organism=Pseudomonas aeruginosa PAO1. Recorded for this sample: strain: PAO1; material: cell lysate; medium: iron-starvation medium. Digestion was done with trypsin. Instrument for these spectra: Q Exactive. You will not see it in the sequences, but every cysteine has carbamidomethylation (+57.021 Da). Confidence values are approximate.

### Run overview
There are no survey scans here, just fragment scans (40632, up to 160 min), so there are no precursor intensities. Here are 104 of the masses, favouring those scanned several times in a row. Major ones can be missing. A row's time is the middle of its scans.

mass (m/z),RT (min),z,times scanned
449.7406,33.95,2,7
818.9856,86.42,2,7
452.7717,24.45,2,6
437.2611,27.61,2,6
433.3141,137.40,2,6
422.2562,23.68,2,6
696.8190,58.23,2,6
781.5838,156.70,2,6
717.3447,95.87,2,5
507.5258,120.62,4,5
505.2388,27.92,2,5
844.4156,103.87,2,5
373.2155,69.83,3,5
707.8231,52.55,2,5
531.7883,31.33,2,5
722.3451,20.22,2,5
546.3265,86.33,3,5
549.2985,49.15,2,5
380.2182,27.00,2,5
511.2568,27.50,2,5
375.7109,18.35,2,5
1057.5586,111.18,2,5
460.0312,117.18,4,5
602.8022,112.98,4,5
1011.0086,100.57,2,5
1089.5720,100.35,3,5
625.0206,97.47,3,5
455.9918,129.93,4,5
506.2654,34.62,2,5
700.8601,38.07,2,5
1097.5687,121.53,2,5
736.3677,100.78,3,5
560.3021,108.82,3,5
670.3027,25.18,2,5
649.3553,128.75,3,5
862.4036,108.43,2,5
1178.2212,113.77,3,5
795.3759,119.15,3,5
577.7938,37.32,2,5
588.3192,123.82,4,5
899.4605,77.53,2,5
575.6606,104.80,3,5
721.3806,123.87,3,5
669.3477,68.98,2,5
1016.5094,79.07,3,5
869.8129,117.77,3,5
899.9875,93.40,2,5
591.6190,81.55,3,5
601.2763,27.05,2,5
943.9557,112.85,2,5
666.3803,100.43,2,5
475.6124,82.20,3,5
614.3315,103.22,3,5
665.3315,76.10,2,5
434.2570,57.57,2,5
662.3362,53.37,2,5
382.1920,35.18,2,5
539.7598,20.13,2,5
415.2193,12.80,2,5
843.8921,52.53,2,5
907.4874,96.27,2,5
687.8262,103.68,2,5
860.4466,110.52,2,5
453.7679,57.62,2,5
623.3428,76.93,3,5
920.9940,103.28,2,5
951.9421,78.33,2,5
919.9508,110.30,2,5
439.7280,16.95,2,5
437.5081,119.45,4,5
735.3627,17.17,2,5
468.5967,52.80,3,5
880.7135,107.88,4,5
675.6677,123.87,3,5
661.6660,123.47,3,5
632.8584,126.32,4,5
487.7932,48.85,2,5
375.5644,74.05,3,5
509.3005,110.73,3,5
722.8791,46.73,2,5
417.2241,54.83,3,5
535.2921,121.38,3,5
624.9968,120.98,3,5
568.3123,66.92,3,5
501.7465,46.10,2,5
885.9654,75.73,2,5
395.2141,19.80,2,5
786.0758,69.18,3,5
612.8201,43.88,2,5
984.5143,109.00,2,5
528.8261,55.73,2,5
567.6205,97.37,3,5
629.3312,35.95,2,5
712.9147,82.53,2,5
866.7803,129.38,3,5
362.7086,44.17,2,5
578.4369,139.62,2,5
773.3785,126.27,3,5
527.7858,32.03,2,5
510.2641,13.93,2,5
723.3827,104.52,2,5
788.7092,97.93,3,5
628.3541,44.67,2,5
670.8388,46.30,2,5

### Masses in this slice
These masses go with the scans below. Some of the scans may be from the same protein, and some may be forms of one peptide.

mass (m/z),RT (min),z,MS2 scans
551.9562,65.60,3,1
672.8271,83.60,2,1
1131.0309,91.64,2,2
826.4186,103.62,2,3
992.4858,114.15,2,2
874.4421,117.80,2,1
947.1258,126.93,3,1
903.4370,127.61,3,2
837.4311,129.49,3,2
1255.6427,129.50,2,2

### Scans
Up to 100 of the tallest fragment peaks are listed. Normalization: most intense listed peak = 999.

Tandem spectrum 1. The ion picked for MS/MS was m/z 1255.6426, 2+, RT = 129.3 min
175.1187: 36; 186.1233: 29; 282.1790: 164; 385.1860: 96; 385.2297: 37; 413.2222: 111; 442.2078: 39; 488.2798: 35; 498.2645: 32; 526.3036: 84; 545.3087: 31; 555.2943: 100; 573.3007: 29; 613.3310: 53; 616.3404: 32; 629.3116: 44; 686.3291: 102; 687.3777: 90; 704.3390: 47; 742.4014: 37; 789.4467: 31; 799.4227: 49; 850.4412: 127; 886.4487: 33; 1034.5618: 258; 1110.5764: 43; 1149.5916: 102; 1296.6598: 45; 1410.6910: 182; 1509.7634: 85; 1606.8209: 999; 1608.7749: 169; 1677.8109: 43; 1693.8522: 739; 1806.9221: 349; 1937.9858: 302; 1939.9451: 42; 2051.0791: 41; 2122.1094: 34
Suggested sequence: GSFPALMLSPVNFDALYAQEIAR 99%
From: Protein-export protein SecB (secB, Q9HU56)
Peak annotations:
mz,ion
175.1187,y1+
282.1790,internal-PAL
413.2222,internal-PALM
442.2078,b5-H2O+
488.2798,y4+
526.3036,internal-PALML
545.3087,a6+
555.2943,b6-H2O+
573.3007,b6+
616.3404,y5+
686.3291,b7-H2O+
687.3777,y6+
704.3390,b7+
799.4227,b8-H2O+
850.4412,y7+
886.4487,b9-H2O+
1034.5618,y9+
1149.5916,y10+
1296.6598,y11+
1410.6910,y12+
1509.7634,y13+
1606.8209,y14+
1693.8522,y15+
1806.9221,y16+
1937.9858,y17+
2051.0791,y18+
2122.1094,y19+

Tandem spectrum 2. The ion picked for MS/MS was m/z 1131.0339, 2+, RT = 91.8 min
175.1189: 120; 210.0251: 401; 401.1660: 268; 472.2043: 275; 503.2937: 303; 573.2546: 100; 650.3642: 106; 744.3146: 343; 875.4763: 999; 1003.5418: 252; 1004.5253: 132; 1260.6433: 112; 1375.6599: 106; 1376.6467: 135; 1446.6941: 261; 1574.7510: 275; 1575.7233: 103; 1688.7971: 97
Suggested sequence: [Acetyl]-TEQATNGAADEQQPQFSLQR 90%
From: Protein-export protein SecB (secB, Q9HU56)
Peak annotations:
mz,ion
175.1189,y1+
401.1660,b3+
472.2043,b4+
503.2937,y4+
573.2546,b5+
650.3642,y5+
744.3146,b7+
875.4763,y7+
1003.5418,y8+
1260.6433,y10+
1375.6599,y11+
1446.6941,y12+
1574.7510,y14+
1688.7971,y15+

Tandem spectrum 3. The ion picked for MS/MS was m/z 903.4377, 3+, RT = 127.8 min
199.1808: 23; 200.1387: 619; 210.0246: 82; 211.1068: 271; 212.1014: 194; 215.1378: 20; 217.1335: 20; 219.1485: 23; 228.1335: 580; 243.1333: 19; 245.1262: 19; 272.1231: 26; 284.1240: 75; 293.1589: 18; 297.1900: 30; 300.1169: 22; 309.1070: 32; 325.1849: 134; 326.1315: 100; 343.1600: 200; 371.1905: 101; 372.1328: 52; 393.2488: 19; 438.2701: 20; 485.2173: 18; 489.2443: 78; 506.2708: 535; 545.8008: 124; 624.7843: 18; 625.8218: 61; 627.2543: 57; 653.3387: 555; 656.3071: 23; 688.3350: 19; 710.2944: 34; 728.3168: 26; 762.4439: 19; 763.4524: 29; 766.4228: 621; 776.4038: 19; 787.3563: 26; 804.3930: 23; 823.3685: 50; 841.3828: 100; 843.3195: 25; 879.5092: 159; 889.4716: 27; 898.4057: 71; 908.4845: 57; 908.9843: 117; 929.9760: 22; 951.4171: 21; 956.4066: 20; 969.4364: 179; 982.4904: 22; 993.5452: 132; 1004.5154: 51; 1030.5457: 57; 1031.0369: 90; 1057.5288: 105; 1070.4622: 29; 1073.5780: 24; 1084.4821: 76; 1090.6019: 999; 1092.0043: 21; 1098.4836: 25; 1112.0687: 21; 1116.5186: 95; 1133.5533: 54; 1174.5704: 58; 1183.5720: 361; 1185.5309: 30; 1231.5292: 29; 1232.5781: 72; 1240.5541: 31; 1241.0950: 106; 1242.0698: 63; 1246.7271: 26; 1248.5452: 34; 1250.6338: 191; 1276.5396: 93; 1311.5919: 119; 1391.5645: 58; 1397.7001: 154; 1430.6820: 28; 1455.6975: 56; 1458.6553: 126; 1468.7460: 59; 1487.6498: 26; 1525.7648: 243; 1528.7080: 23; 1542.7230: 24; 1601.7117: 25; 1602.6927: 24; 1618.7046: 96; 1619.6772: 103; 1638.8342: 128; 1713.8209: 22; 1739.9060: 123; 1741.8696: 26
Suggested sequence: NLDPSSMSHTLGAFCPNILFPYAR 99%
From: Protein-export protein SecB (secB, Q9HU56)
Peak annotations:
mz,ion
200.1387,a2+
211.1068,b2-NH3+
212.1014,internal-PN
215.1378,internal-TL
228.1335,b2+
245.1262,y4-NH3++
272.1231,internal-PSS
300.1169,internal-DPS
325.1849,internal-PNI
326.1315,b3-NH3+
343.1600,b3+
372.1328,internal-CPN
438.2701,internal-PNIL
485.2173,b9++
489.2443,y4-NH3+
506.2708,y4+
545.8008,y9++
625.8218,y10++
627.2543,internal-PSSMSH
653.3387,y5+
656.3071,b13++
766.4228,y6+
879.5092,y7+
929.9760,y16-H2O++
951.4171,b9-H2O+
982.4904,y17++
993.5452,y8+
1070.4622,b10+
1073.5780,y9-NH3+
1090.6019,y9+
1174.5704,y21-H2O++
1183.5720,y21++
1232.5781,y22-NH3++
1240.5541,b12+
1241.0950,y22++
1250.6338,y10+
1311.5919,b13+
1397.7001,y11+
1458.6553,b14+
1468.7460,y12+
1525.7648,y13+
1618.7046,b15+
1638.8342,y14+
1739.9060,y15+

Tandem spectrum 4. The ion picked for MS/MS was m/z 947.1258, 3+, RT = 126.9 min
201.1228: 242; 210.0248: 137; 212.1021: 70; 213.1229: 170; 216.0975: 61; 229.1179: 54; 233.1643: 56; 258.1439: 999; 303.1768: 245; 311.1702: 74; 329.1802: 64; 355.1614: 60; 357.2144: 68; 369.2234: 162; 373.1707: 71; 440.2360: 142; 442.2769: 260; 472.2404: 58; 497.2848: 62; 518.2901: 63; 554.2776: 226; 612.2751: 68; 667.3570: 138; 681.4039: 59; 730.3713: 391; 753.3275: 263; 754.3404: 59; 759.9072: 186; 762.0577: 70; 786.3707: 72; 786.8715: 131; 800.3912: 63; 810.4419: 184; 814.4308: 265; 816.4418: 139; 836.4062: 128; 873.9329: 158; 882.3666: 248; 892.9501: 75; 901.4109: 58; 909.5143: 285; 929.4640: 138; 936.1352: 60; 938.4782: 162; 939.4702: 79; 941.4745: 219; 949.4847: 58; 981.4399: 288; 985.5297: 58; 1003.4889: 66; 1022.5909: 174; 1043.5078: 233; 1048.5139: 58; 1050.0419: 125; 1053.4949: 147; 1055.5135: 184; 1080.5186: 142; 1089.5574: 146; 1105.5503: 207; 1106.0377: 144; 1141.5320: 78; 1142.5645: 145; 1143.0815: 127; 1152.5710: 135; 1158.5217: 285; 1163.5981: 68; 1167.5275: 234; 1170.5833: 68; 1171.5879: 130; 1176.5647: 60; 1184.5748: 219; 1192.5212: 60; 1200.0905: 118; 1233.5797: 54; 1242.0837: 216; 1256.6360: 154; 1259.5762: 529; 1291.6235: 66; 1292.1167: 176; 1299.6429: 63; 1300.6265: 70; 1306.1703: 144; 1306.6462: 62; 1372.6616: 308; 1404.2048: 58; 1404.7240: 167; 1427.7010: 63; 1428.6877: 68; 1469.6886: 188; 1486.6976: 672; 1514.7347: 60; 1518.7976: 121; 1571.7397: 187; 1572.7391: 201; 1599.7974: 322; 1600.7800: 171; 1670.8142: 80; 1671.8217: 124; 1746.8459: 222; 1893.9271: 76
Suggested sequence: TGVVDSATSQFFINLTDNDFLNHGAR 99%
From: Peptidyl-prolyl cis-trans isomerase A (ppiA, Q59641)
Peak annotations:
mz,ion
216.0975,internal-SQ
258.1439,b3+
303.1768,y3+
311.1702,internal-NLT-H2O
329.1802,internal-NLT
357.2144,b4+
373.1707,internal-VDSA
440.2360,y4+
472.2404,b5+
554.2776,y5+
667.3570,y6+
800.3912,y14++
814.4308,y7+
873.9329,y15++
929.4640,y8+
938.4782,y16-H2O++
1043.5078,y9+
1105.5503,y19++
1158.5217,y10+
1184.5748,y21++
1233.5797,y22-NH3++
1242.0837,y22++
1259.5762,y11+
1291.6235,y23++
1292.1167,y23++ iso1
1372.6616,y12+
1469.6886,y13-NH3+
1486.6976,y13+
1599.7974,y14+
1746.8459,y15+
1893.9271,y16+

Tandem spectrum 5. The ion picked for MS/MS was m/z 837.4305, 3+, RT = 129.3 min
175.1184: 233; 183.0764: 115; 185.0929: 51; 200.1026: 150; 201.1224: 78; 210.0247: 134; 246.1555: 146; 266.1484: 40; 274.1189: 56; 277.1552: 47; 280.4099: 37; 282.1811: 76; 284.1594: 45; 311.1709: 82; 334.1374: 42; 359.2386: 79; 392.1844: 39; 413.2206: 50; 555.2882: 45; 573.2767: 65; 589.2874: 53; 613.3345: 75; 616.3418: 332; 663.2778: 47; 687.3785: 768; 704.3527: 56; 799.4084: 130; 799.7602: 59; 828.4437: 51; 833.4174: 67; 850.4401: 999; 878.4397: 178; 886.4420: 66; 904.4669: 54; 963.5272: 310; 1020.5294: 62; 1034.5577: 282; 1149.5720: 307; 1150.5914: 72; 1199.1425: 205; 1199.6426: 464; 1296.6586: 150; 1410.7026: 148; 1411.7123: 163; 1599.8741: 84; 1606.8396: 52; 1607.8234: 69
The same neutral mass as scan 1, at another charge and at about the same time. Recurring here: scan 1's y5+, y6+, y7+, y9+, y10+, y11+, y12+ and y14+.
Suggested sequence: GSFPALMLSPVNFDALYAQEIAR 99%
From: Protein-export protein SecB (secB, Q9HU56)
Peak annotations:
mz,ion
175.1184,y1+
185.0929,internal-SP
200.1026,internal-AQ
201.1224,internal-LS
246.1555,y2+
266.1484,internal-SPV-H2O
274.1189,b3-H2O+
277.1552,internal-LY
282.1811,internal-PAL
284.1594,internal-SPV
311.1709,internal-PVN
334.1374,internal-FDA
359.2386,y3+
413.2206,internal-PALM
555.2882,b6-H2O+
613.3345,internal-PALMLS
616.3418,y5+
687.3785,y6+
704.3527,b7+
799.4084,b8-H2O+
833.4174,y7-NH3+
850.4401,y7+
886.4420,b9-H2O+
904.4669,b9+
963.5272,y8+
1034.5577,y9+
1149.5720,y10+
1296.6586,y11+
1410.7026,y12+
1411.7123,y12+ iso1
1606.8396,y14+

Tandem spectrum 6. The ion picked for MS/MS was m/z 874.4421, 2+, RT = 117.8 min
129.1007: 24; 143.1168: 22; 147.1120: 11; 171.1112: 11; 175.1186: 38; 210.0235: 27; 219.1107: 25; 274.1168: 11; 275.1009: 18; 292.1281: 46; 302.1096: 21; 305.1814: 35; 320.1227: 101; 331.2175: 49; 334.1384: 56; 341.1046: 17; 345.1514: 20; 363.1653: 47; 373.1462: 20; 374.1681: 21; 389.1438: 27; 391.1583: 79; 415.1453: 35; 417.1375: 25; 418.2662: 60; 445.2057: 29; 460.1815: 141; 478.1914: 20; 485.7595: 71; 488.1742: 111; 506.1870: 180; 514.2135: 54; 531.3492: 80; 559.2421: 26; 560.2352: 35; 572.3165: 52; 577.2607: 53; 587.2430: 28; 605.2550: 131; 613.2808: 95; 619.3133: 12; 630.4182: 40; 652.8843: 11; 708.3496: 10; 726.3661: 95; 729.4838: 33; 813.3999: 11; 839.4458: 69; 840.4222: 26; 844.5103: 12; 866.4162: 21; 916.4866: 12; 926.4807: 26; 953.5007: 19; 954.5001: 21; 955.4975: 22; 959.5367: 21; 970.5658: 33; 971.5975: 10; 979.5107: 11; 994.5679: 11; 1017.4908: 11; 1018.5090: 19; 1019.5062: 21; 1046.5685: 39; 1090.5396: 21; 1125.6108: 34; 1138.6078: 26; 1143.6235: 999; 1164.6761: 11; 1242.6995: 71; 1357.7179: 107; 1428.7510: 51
Suggested sequence: N[Deamidated]GFADVPSDDVVILSAK 98%
From: Peptidyl-prolyl cis-trans isomerase A (ppiA, Q59641)
Peak annotations:
mz,ion
129.1007,y1-H2O+
147.1120,y1+
219.1107,internal-FA
292.1281,a3+
302.1096,b3-H2O+
305.1814,y3+
320.1227,b3+
334.1384,internal-FAD
363.1653,a4+
373.1462,b4-H2O+
391.1583,b4+
415.1453,internal-PSDD
418.2662,y4+
478.1914,a5+
488.1742,b5-H2O+
506.1870,b5+
514.2135,internal-PSDDV
531.3492,y5+
572.3165,y11++
577.2607,a6+
587.2430,b6-H2O+
605.2550,b6+
613.2808,internal-PSDDVV
630.4182,y6+
729.4838,y7+
844.5103,y8+
959.5367,y9+
1046.5685,y10+
1125.6108,y11-H2O+
1143.6235,y11+
1242.6995,y12+
1357.7179,y13+
1428.7510,y14+

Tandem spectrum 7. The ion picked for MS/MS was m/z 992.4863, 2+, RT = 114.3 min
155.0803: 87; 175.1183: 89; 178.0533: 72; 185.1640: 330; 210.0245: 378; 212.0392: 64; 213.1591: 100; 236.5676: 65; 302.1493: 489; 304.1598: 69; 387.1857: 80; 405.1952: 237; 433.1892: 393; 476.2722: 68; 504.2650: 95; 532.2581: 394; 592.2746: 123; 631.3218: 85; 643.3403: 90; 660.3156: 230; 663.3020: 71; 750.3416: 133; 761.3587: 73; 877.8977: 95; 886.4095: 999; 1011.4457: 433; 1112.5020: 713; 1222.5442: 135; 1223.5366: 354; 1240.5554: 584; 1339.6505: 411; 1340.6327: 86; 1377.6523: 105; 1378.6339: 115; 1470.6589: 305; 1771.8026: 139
Suggested sequence: VIPGFMVQTGGFSAGMQEK 99%
From: Peptidyl-prolyl cis-trans isomerase A (ppiA, Q59641)
Peak annotations:
mz,ion
155.0803,internal-PG
185.1640,a2+
213.1591,b2+
302.1493,internal-PGF
387.1857,y3-NH3+
433.1892,internal-PGFM
532.2581,internal-PGFMV
592.2746,y5+
660.3156,internal-PGFMVQ
663.3020,y6+
750.3416,y7+
877.8977,y17-NH3++
886.4095,y17++
1011.4457,y10+
1112.5020,y11+
1222.5442,y12-H2O+
1223.5366,y12-NH3+
1240.5554,y12+
1470.6589,y14+
1771.8026,y17+

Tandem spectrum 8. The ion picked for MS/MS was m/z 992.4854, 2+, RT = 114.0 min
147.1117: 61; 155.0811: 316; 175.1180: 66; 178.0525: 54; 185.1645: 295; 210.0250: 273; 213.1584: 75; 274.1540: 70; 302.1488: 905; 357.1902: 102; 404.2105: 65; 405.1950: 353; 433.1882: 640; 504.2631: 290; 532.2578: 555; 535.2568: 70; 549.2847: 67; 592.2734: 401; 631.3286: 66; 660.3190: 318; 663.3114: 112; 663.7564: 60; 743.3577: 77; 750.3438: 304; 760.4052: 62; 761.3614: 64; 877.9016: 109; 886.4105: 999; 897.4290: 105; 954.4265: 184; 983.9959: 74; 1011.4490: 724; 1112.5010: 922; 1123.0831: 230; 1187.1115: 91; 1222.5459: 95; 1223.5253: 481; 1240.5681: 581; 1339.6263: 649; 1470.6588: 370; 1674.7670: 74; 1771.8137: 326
The same precursor as scan 7 and at about the same time. Shared peaks include scan 7's y6+, y7+, y10+, y11+, y12+, y14+, y17+ and y17++.
Suggested sequence: VIPGFMVQTGGFSAGMQEK 99%
From: Peptidyl-prolyl cis-trans isomerase A (ppiA, Q59641)
Peak annotations:
mz,ion
147.1117,y1+
155.0811,internal-PG
185.1645,a2+
213.1584,b2+
302.1488,internal-PGF
404.2105,y3+
433.1882,internal-PGFM
532.2578,internal-PGFMV
535.2568,y4+
592.2734,y5+
660.3190,internal-PGFMVQ
663.3114,y6+
750.3438,y7+
877.9016,y17-NH3++
886.4105,y17++
897.4290,y8+
954.4265,y9+
1011.4490,y10+
1112.5010,y11+
1222.5459,y12-H2O+
1223.5253,y12-NH3+
1240.5681,y12+
1339.6263,y13+
1470.6588,y14+
1674.7670,y16+
1771.8137,y17+

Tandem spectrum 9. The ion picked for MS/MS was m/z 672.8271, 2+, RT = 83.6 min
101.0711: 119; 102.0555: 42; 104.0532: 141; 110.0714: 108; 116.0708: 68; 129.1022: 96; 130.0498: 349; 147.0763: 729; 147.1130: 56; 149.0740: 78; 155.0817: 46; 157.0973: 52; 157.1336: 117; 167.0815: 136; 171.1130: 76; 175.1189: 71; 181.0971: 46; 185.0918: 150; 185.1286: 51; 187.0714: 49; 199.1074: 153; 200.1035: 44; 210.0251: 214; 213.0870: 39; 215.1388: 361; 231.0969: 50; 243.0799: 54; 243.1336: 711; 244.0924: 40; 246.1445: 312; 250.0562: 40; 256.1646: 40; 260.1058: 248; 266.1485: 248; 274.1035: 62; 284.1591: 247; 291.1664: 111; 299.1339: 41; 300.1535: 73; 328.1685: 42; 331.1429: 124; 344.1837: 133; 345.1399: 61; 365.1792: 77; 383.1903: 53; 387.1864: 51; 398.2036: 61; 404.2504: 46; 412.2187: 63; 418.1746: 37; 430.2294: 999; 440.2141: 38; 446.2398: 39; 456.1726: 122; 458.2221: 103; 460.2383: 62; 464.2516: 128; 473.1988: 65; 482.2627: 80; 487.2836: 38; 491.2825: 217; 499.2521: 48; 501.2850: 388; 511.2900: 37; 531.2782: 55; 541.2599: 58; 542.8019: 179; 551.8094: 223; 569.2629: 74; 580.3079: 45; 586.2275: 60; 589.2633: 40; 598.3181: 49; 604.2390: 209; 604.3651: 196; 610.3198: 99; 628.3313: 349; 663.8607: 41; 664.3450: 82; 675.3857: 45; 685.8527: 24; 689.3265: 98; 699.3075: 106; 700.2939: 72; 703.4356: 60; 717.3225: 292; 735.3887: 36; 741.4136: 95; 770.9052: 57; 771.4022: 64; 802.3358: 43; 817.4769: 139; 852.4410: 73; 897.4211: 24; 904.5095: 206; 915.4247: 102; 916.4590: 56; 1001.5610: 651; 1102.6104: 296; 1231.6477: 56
Suggested sequence: MQASGEIPTPSVQ 99%
From: Protein-export protein SecB (secB, Q9HU56)
Peak annotations:
mz,ion
101.0711,immonium Q
102.0555,immonium E
104.0532,immonium M
130.0498,y1-NH3+
147.0763,y1+
243.0799,b2-NH3+
246.1445,y2+
260.1058,b2+
266.1485,internal-PSV-H2O
274.1035,internal-SGE
284.1591,internal-PSV
300.1535,internal-GEI
331.1429,b3+
345.1399,internal-ASGE
383.1903,internal-PTPS
387.1864,internal-SGEI
412.2187,y4-H2O+
418.1746,b4+
430.2294,y4+
482.2627,internal-PTPSV
531.2782,y5+
586.2275,b6-H2O+
604.2390,b6+
610.3198,y6-H2O+
628.3313,y6+
689.3265,a7+
699.3075,b7-H2O+
700.2939,b7-NH3+
717.3225,b7+
741.4136,y7+
852.4410,y8-H2O+
897.4211,b9-H2O+
915.4247,b9+
Probable second peptide in the scan: IETPSNVISIGSK (2+), giving y1+ 147.1130, b2+ 243.1336, y3+ 291.1664, b3+ 344.1837, y4+ 404.2504, y5+ 491.2825, y6+ 604.3651, y7+ 703.4356, y8+ 817.4769, y9+ 904.5095, y10+ 1001.5610, y11+ 1102.6104, y12+ 1231.6477

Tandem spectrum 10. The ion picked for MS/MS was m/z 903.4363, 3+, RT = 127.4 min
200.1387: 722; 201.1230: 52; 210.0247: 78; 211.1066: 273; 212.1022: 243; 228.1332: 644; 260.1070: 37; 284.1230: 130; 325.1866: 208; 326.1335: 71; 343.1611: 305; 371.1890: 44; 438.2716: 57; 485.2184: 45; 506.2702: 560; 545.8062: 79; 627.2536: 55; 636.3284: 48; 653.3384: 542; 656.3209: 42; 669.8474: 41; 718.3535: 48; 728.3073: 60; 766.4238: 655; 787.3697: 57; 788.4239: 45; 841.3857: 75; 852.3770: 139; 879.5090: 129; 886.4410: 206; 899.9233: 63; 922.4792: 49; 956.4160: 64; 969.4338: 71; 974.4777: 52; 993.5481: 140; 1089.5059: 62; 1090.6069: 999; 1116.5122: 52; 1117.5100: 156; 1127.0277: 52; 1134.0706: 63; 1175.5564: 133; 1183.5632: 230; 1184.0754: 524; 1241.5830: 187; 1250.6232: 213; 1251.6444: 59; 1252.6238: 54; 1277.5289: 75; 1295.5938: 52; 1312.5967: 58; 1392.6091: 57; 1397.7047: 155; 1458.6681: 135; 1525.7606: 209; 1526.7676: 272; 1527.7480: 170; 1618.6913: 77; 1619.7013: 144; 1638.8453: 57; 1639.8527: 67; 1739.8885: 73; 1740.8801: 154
Same precursor as scan 3 and at about the same time. The peaks in common include scan 3's y8+, y9+, y9++, y10+, y11+, y13+, y14+ and y15+.
Suggested sequence: NLDPSSMSHTLGAFCPNILFPYAR 99%
From: Protein-export protein SecB (secB, Q9HU56)
Peak annotations:
mz,ion
200.1387,a2+
211.1066,b2-NH3+
212.1022,internal-PN
228.1332,b2+
325.1866,internal-PNI
326.1335,b3-NH3+
343.1611,b3+
438.2716,internal-PNIL
485.2184,internal-CPNI
506.2702,y4+
545.8062,y9++
627.2536,internal-PSSMSH
653.3384,y5+
766.4238,y6+
879.5090,y7+
993.5481,y8+
1090.6069,y9+
1250.6232,y10+
1397.7047,y11+
1458.6681,b14+
1525.7606,y13+
1526.7676,y13+ iso1
1618.6913,b15+
1619.7013,b15+ iso1
1638.8453,y14+
1639.8527,y14+ iso1
1739.8885,y15+

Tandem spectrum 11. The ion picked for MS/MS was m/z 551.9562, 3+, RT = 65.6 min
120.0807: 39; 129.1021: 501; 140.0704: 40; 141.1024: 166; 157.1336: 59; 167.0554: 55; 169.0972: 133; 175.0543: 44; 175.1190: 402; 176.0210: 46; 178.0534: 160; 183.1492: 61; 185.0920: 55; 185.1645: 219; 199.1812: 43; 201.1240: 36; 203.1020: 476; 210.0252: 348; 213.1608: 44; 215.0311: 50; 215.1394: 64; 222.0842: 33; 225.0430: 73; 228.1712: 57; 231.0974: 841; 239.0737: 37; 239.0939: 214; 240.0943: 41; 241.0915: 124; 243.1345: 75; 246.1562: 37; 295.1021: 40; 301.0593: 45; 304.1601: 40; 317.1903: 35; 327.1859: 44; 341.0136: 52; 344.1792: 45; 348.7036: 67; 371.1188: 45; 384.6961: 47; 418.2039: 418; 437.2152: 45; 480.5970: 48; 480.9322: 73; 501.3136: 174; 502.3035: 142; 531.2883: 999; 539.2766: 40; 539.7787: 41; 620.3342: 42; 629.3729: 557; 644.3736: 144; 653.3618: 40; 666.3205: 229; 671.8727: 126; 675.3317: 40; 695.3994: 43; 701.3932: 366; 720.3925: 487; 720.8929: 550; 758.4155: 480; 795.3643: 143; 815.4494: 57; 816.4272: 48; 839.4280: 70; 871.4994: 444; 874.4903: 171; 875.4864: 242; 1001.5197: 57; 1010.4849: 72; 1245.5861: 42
Suggested sequence: APIKNEADNGLLNER 99%
From: Peptidyl-prolyl cis-trans isomerase A (ppiA, Q59641)
Peak annotations:
mz,ion
141.1024,a2+
169.0972,b2+
175.1190,y1+
304.1601,y2+
327.1859,b6++
418.2039,y3+
531.2883,y4+
644.3736,y5+
653.3618,b6+
701.3932,y6+
839.4280,b8+
1010.4849,b10+
Probable second peptide in the scan: TELEGAALAAR (2+), giving b2+ 231.0974, y2+ 246.1562, b3+ 344.1792, y5+ 501.3136, y7+ 629.3729, y8+ 758.4155, y9+ 871.4994

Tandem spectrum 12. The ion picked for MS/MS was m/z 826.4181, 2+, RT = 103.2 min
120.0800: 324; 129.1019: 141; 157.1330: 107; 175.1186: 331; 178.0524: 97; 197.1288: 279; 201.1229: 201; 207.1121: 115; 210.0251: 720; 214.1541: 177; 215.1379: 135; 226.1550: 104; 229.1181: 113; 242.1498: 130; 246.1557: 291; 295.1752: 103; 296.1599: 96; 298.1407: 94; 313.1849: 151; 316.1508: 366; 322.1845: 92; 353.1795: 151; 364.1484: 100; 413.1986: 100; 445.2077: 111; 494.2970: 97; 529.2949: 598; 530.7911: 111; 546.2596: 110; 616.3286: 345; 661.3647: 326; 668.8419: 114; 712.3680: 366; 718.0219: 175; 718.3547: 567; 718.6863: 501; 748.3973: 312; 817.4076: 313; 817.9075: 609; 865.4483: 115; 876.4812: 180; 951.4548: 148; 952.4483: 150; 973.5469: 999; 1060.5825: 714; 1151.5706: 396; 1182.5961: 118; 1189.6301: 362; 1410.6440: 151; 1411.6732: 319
Suggested sequence: DLSFESPKSPEIFR 99%
From: Protein-export protein SecB (secB, Q9HU56)
Peak annotations:
mz,ion
120.0800,immonium F
175.1186,y1+
201.1229,a2+
226.1550,internal-PK
229.1181,b2+
295.1752,internal-SPK-H2O
298.1407,b3-H2O+
313.1849,internal-SPK
316.1508,b3+
322.1845,y2+
364.1484,internal-SFE
445.2077,b4-H2O+
530.7911,y9++
661.3647,y5+
668.8419,y11++
712.3680,y12++
748.3973,y6+
817.4076,prec-H2O++
817.9075,prec-NH3++
876.4812,y7+
973.5469,y8+
1060.5825,y9+
1189.6301,y10+

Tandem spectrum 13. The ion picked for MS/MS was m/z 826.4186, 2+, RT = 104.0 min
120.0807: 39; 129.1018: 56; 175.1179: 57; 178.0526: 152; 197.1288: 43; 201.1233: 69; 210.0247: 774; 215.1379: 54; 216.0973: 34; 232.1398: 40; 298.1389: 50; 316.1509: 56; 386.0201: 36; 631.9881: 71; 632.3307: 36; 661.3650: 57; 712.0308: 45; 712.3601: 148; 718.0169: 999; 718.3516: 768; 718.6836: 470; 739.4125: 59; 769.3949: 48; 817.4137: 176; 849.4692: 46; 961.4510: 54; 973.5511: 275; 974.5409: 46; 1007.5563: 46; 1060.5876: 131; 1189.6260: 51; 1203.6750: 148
Same precursor as scan 12. Recurring here: scan 12's b3+, y1+, y5+, y8+, y9+, y10+ and y12++.
Suggested sequence: DLSFESPKSPEIFR 99%
From: Protein-export protein SecB (secB, Q9HU56)
Peak annotations:
mz,ion
120.0807,immonium F
175.1179,y1+
201.1233,a2+
298.1389,b3-H2O+
316.1509,b3+
661.3650,y5+
712.3601,y12++
817.4137,prec-H2O++
973.5511,y8+
1060.5876,y9+
1189.6260,y10+

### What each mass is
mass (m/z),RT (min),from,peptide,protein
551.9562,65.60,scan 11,APIKNEADNGLLNER,ppiA
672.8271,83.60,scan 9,MQASGEIPTPSVQ,secB
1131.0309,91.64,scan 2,[Acetyl]-TEQATNGAADEQQPQFSLQR,secB
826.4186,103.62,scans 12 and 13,DLSFESPKSPEIFR,secB
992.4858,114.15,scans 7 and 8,VIPGFMVQTGGFSAGMQEK,ppiA
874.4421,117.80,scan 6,N[Deamidated]GFADVPSDDVVILSAK,ppiA
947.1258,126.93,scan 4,TGVVDSATSQFFINLTDNDFLNHGAR,ppiA
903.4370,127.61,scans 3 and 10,NLDPSSMSHTLGAFCPNILFPYAR,secB
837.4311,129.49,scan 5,GSFPALMLSPVNFDALYAQEIAR,secB
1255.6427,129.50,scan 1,GSFPALMLSPVNFDALYAQEIAR,secB

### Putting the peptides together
- Scans 1, 2, 3, 5, 9, 10, 12 and 13: 5 peptides of Protein-export protein SecB (secB, Q9HU56). These scans cover residues 2-21, 26-39, 95-118 and 128-163 of its 163 residues.
- Scans 4, 6, 7, 8 and 11: 4 peptides of Peptidyl-prolyl cis-trans isomerase A (ppiA, Q59641). These scans cover residues 71-89, 93-107, 115-140 and 169-185 of its 187 residues.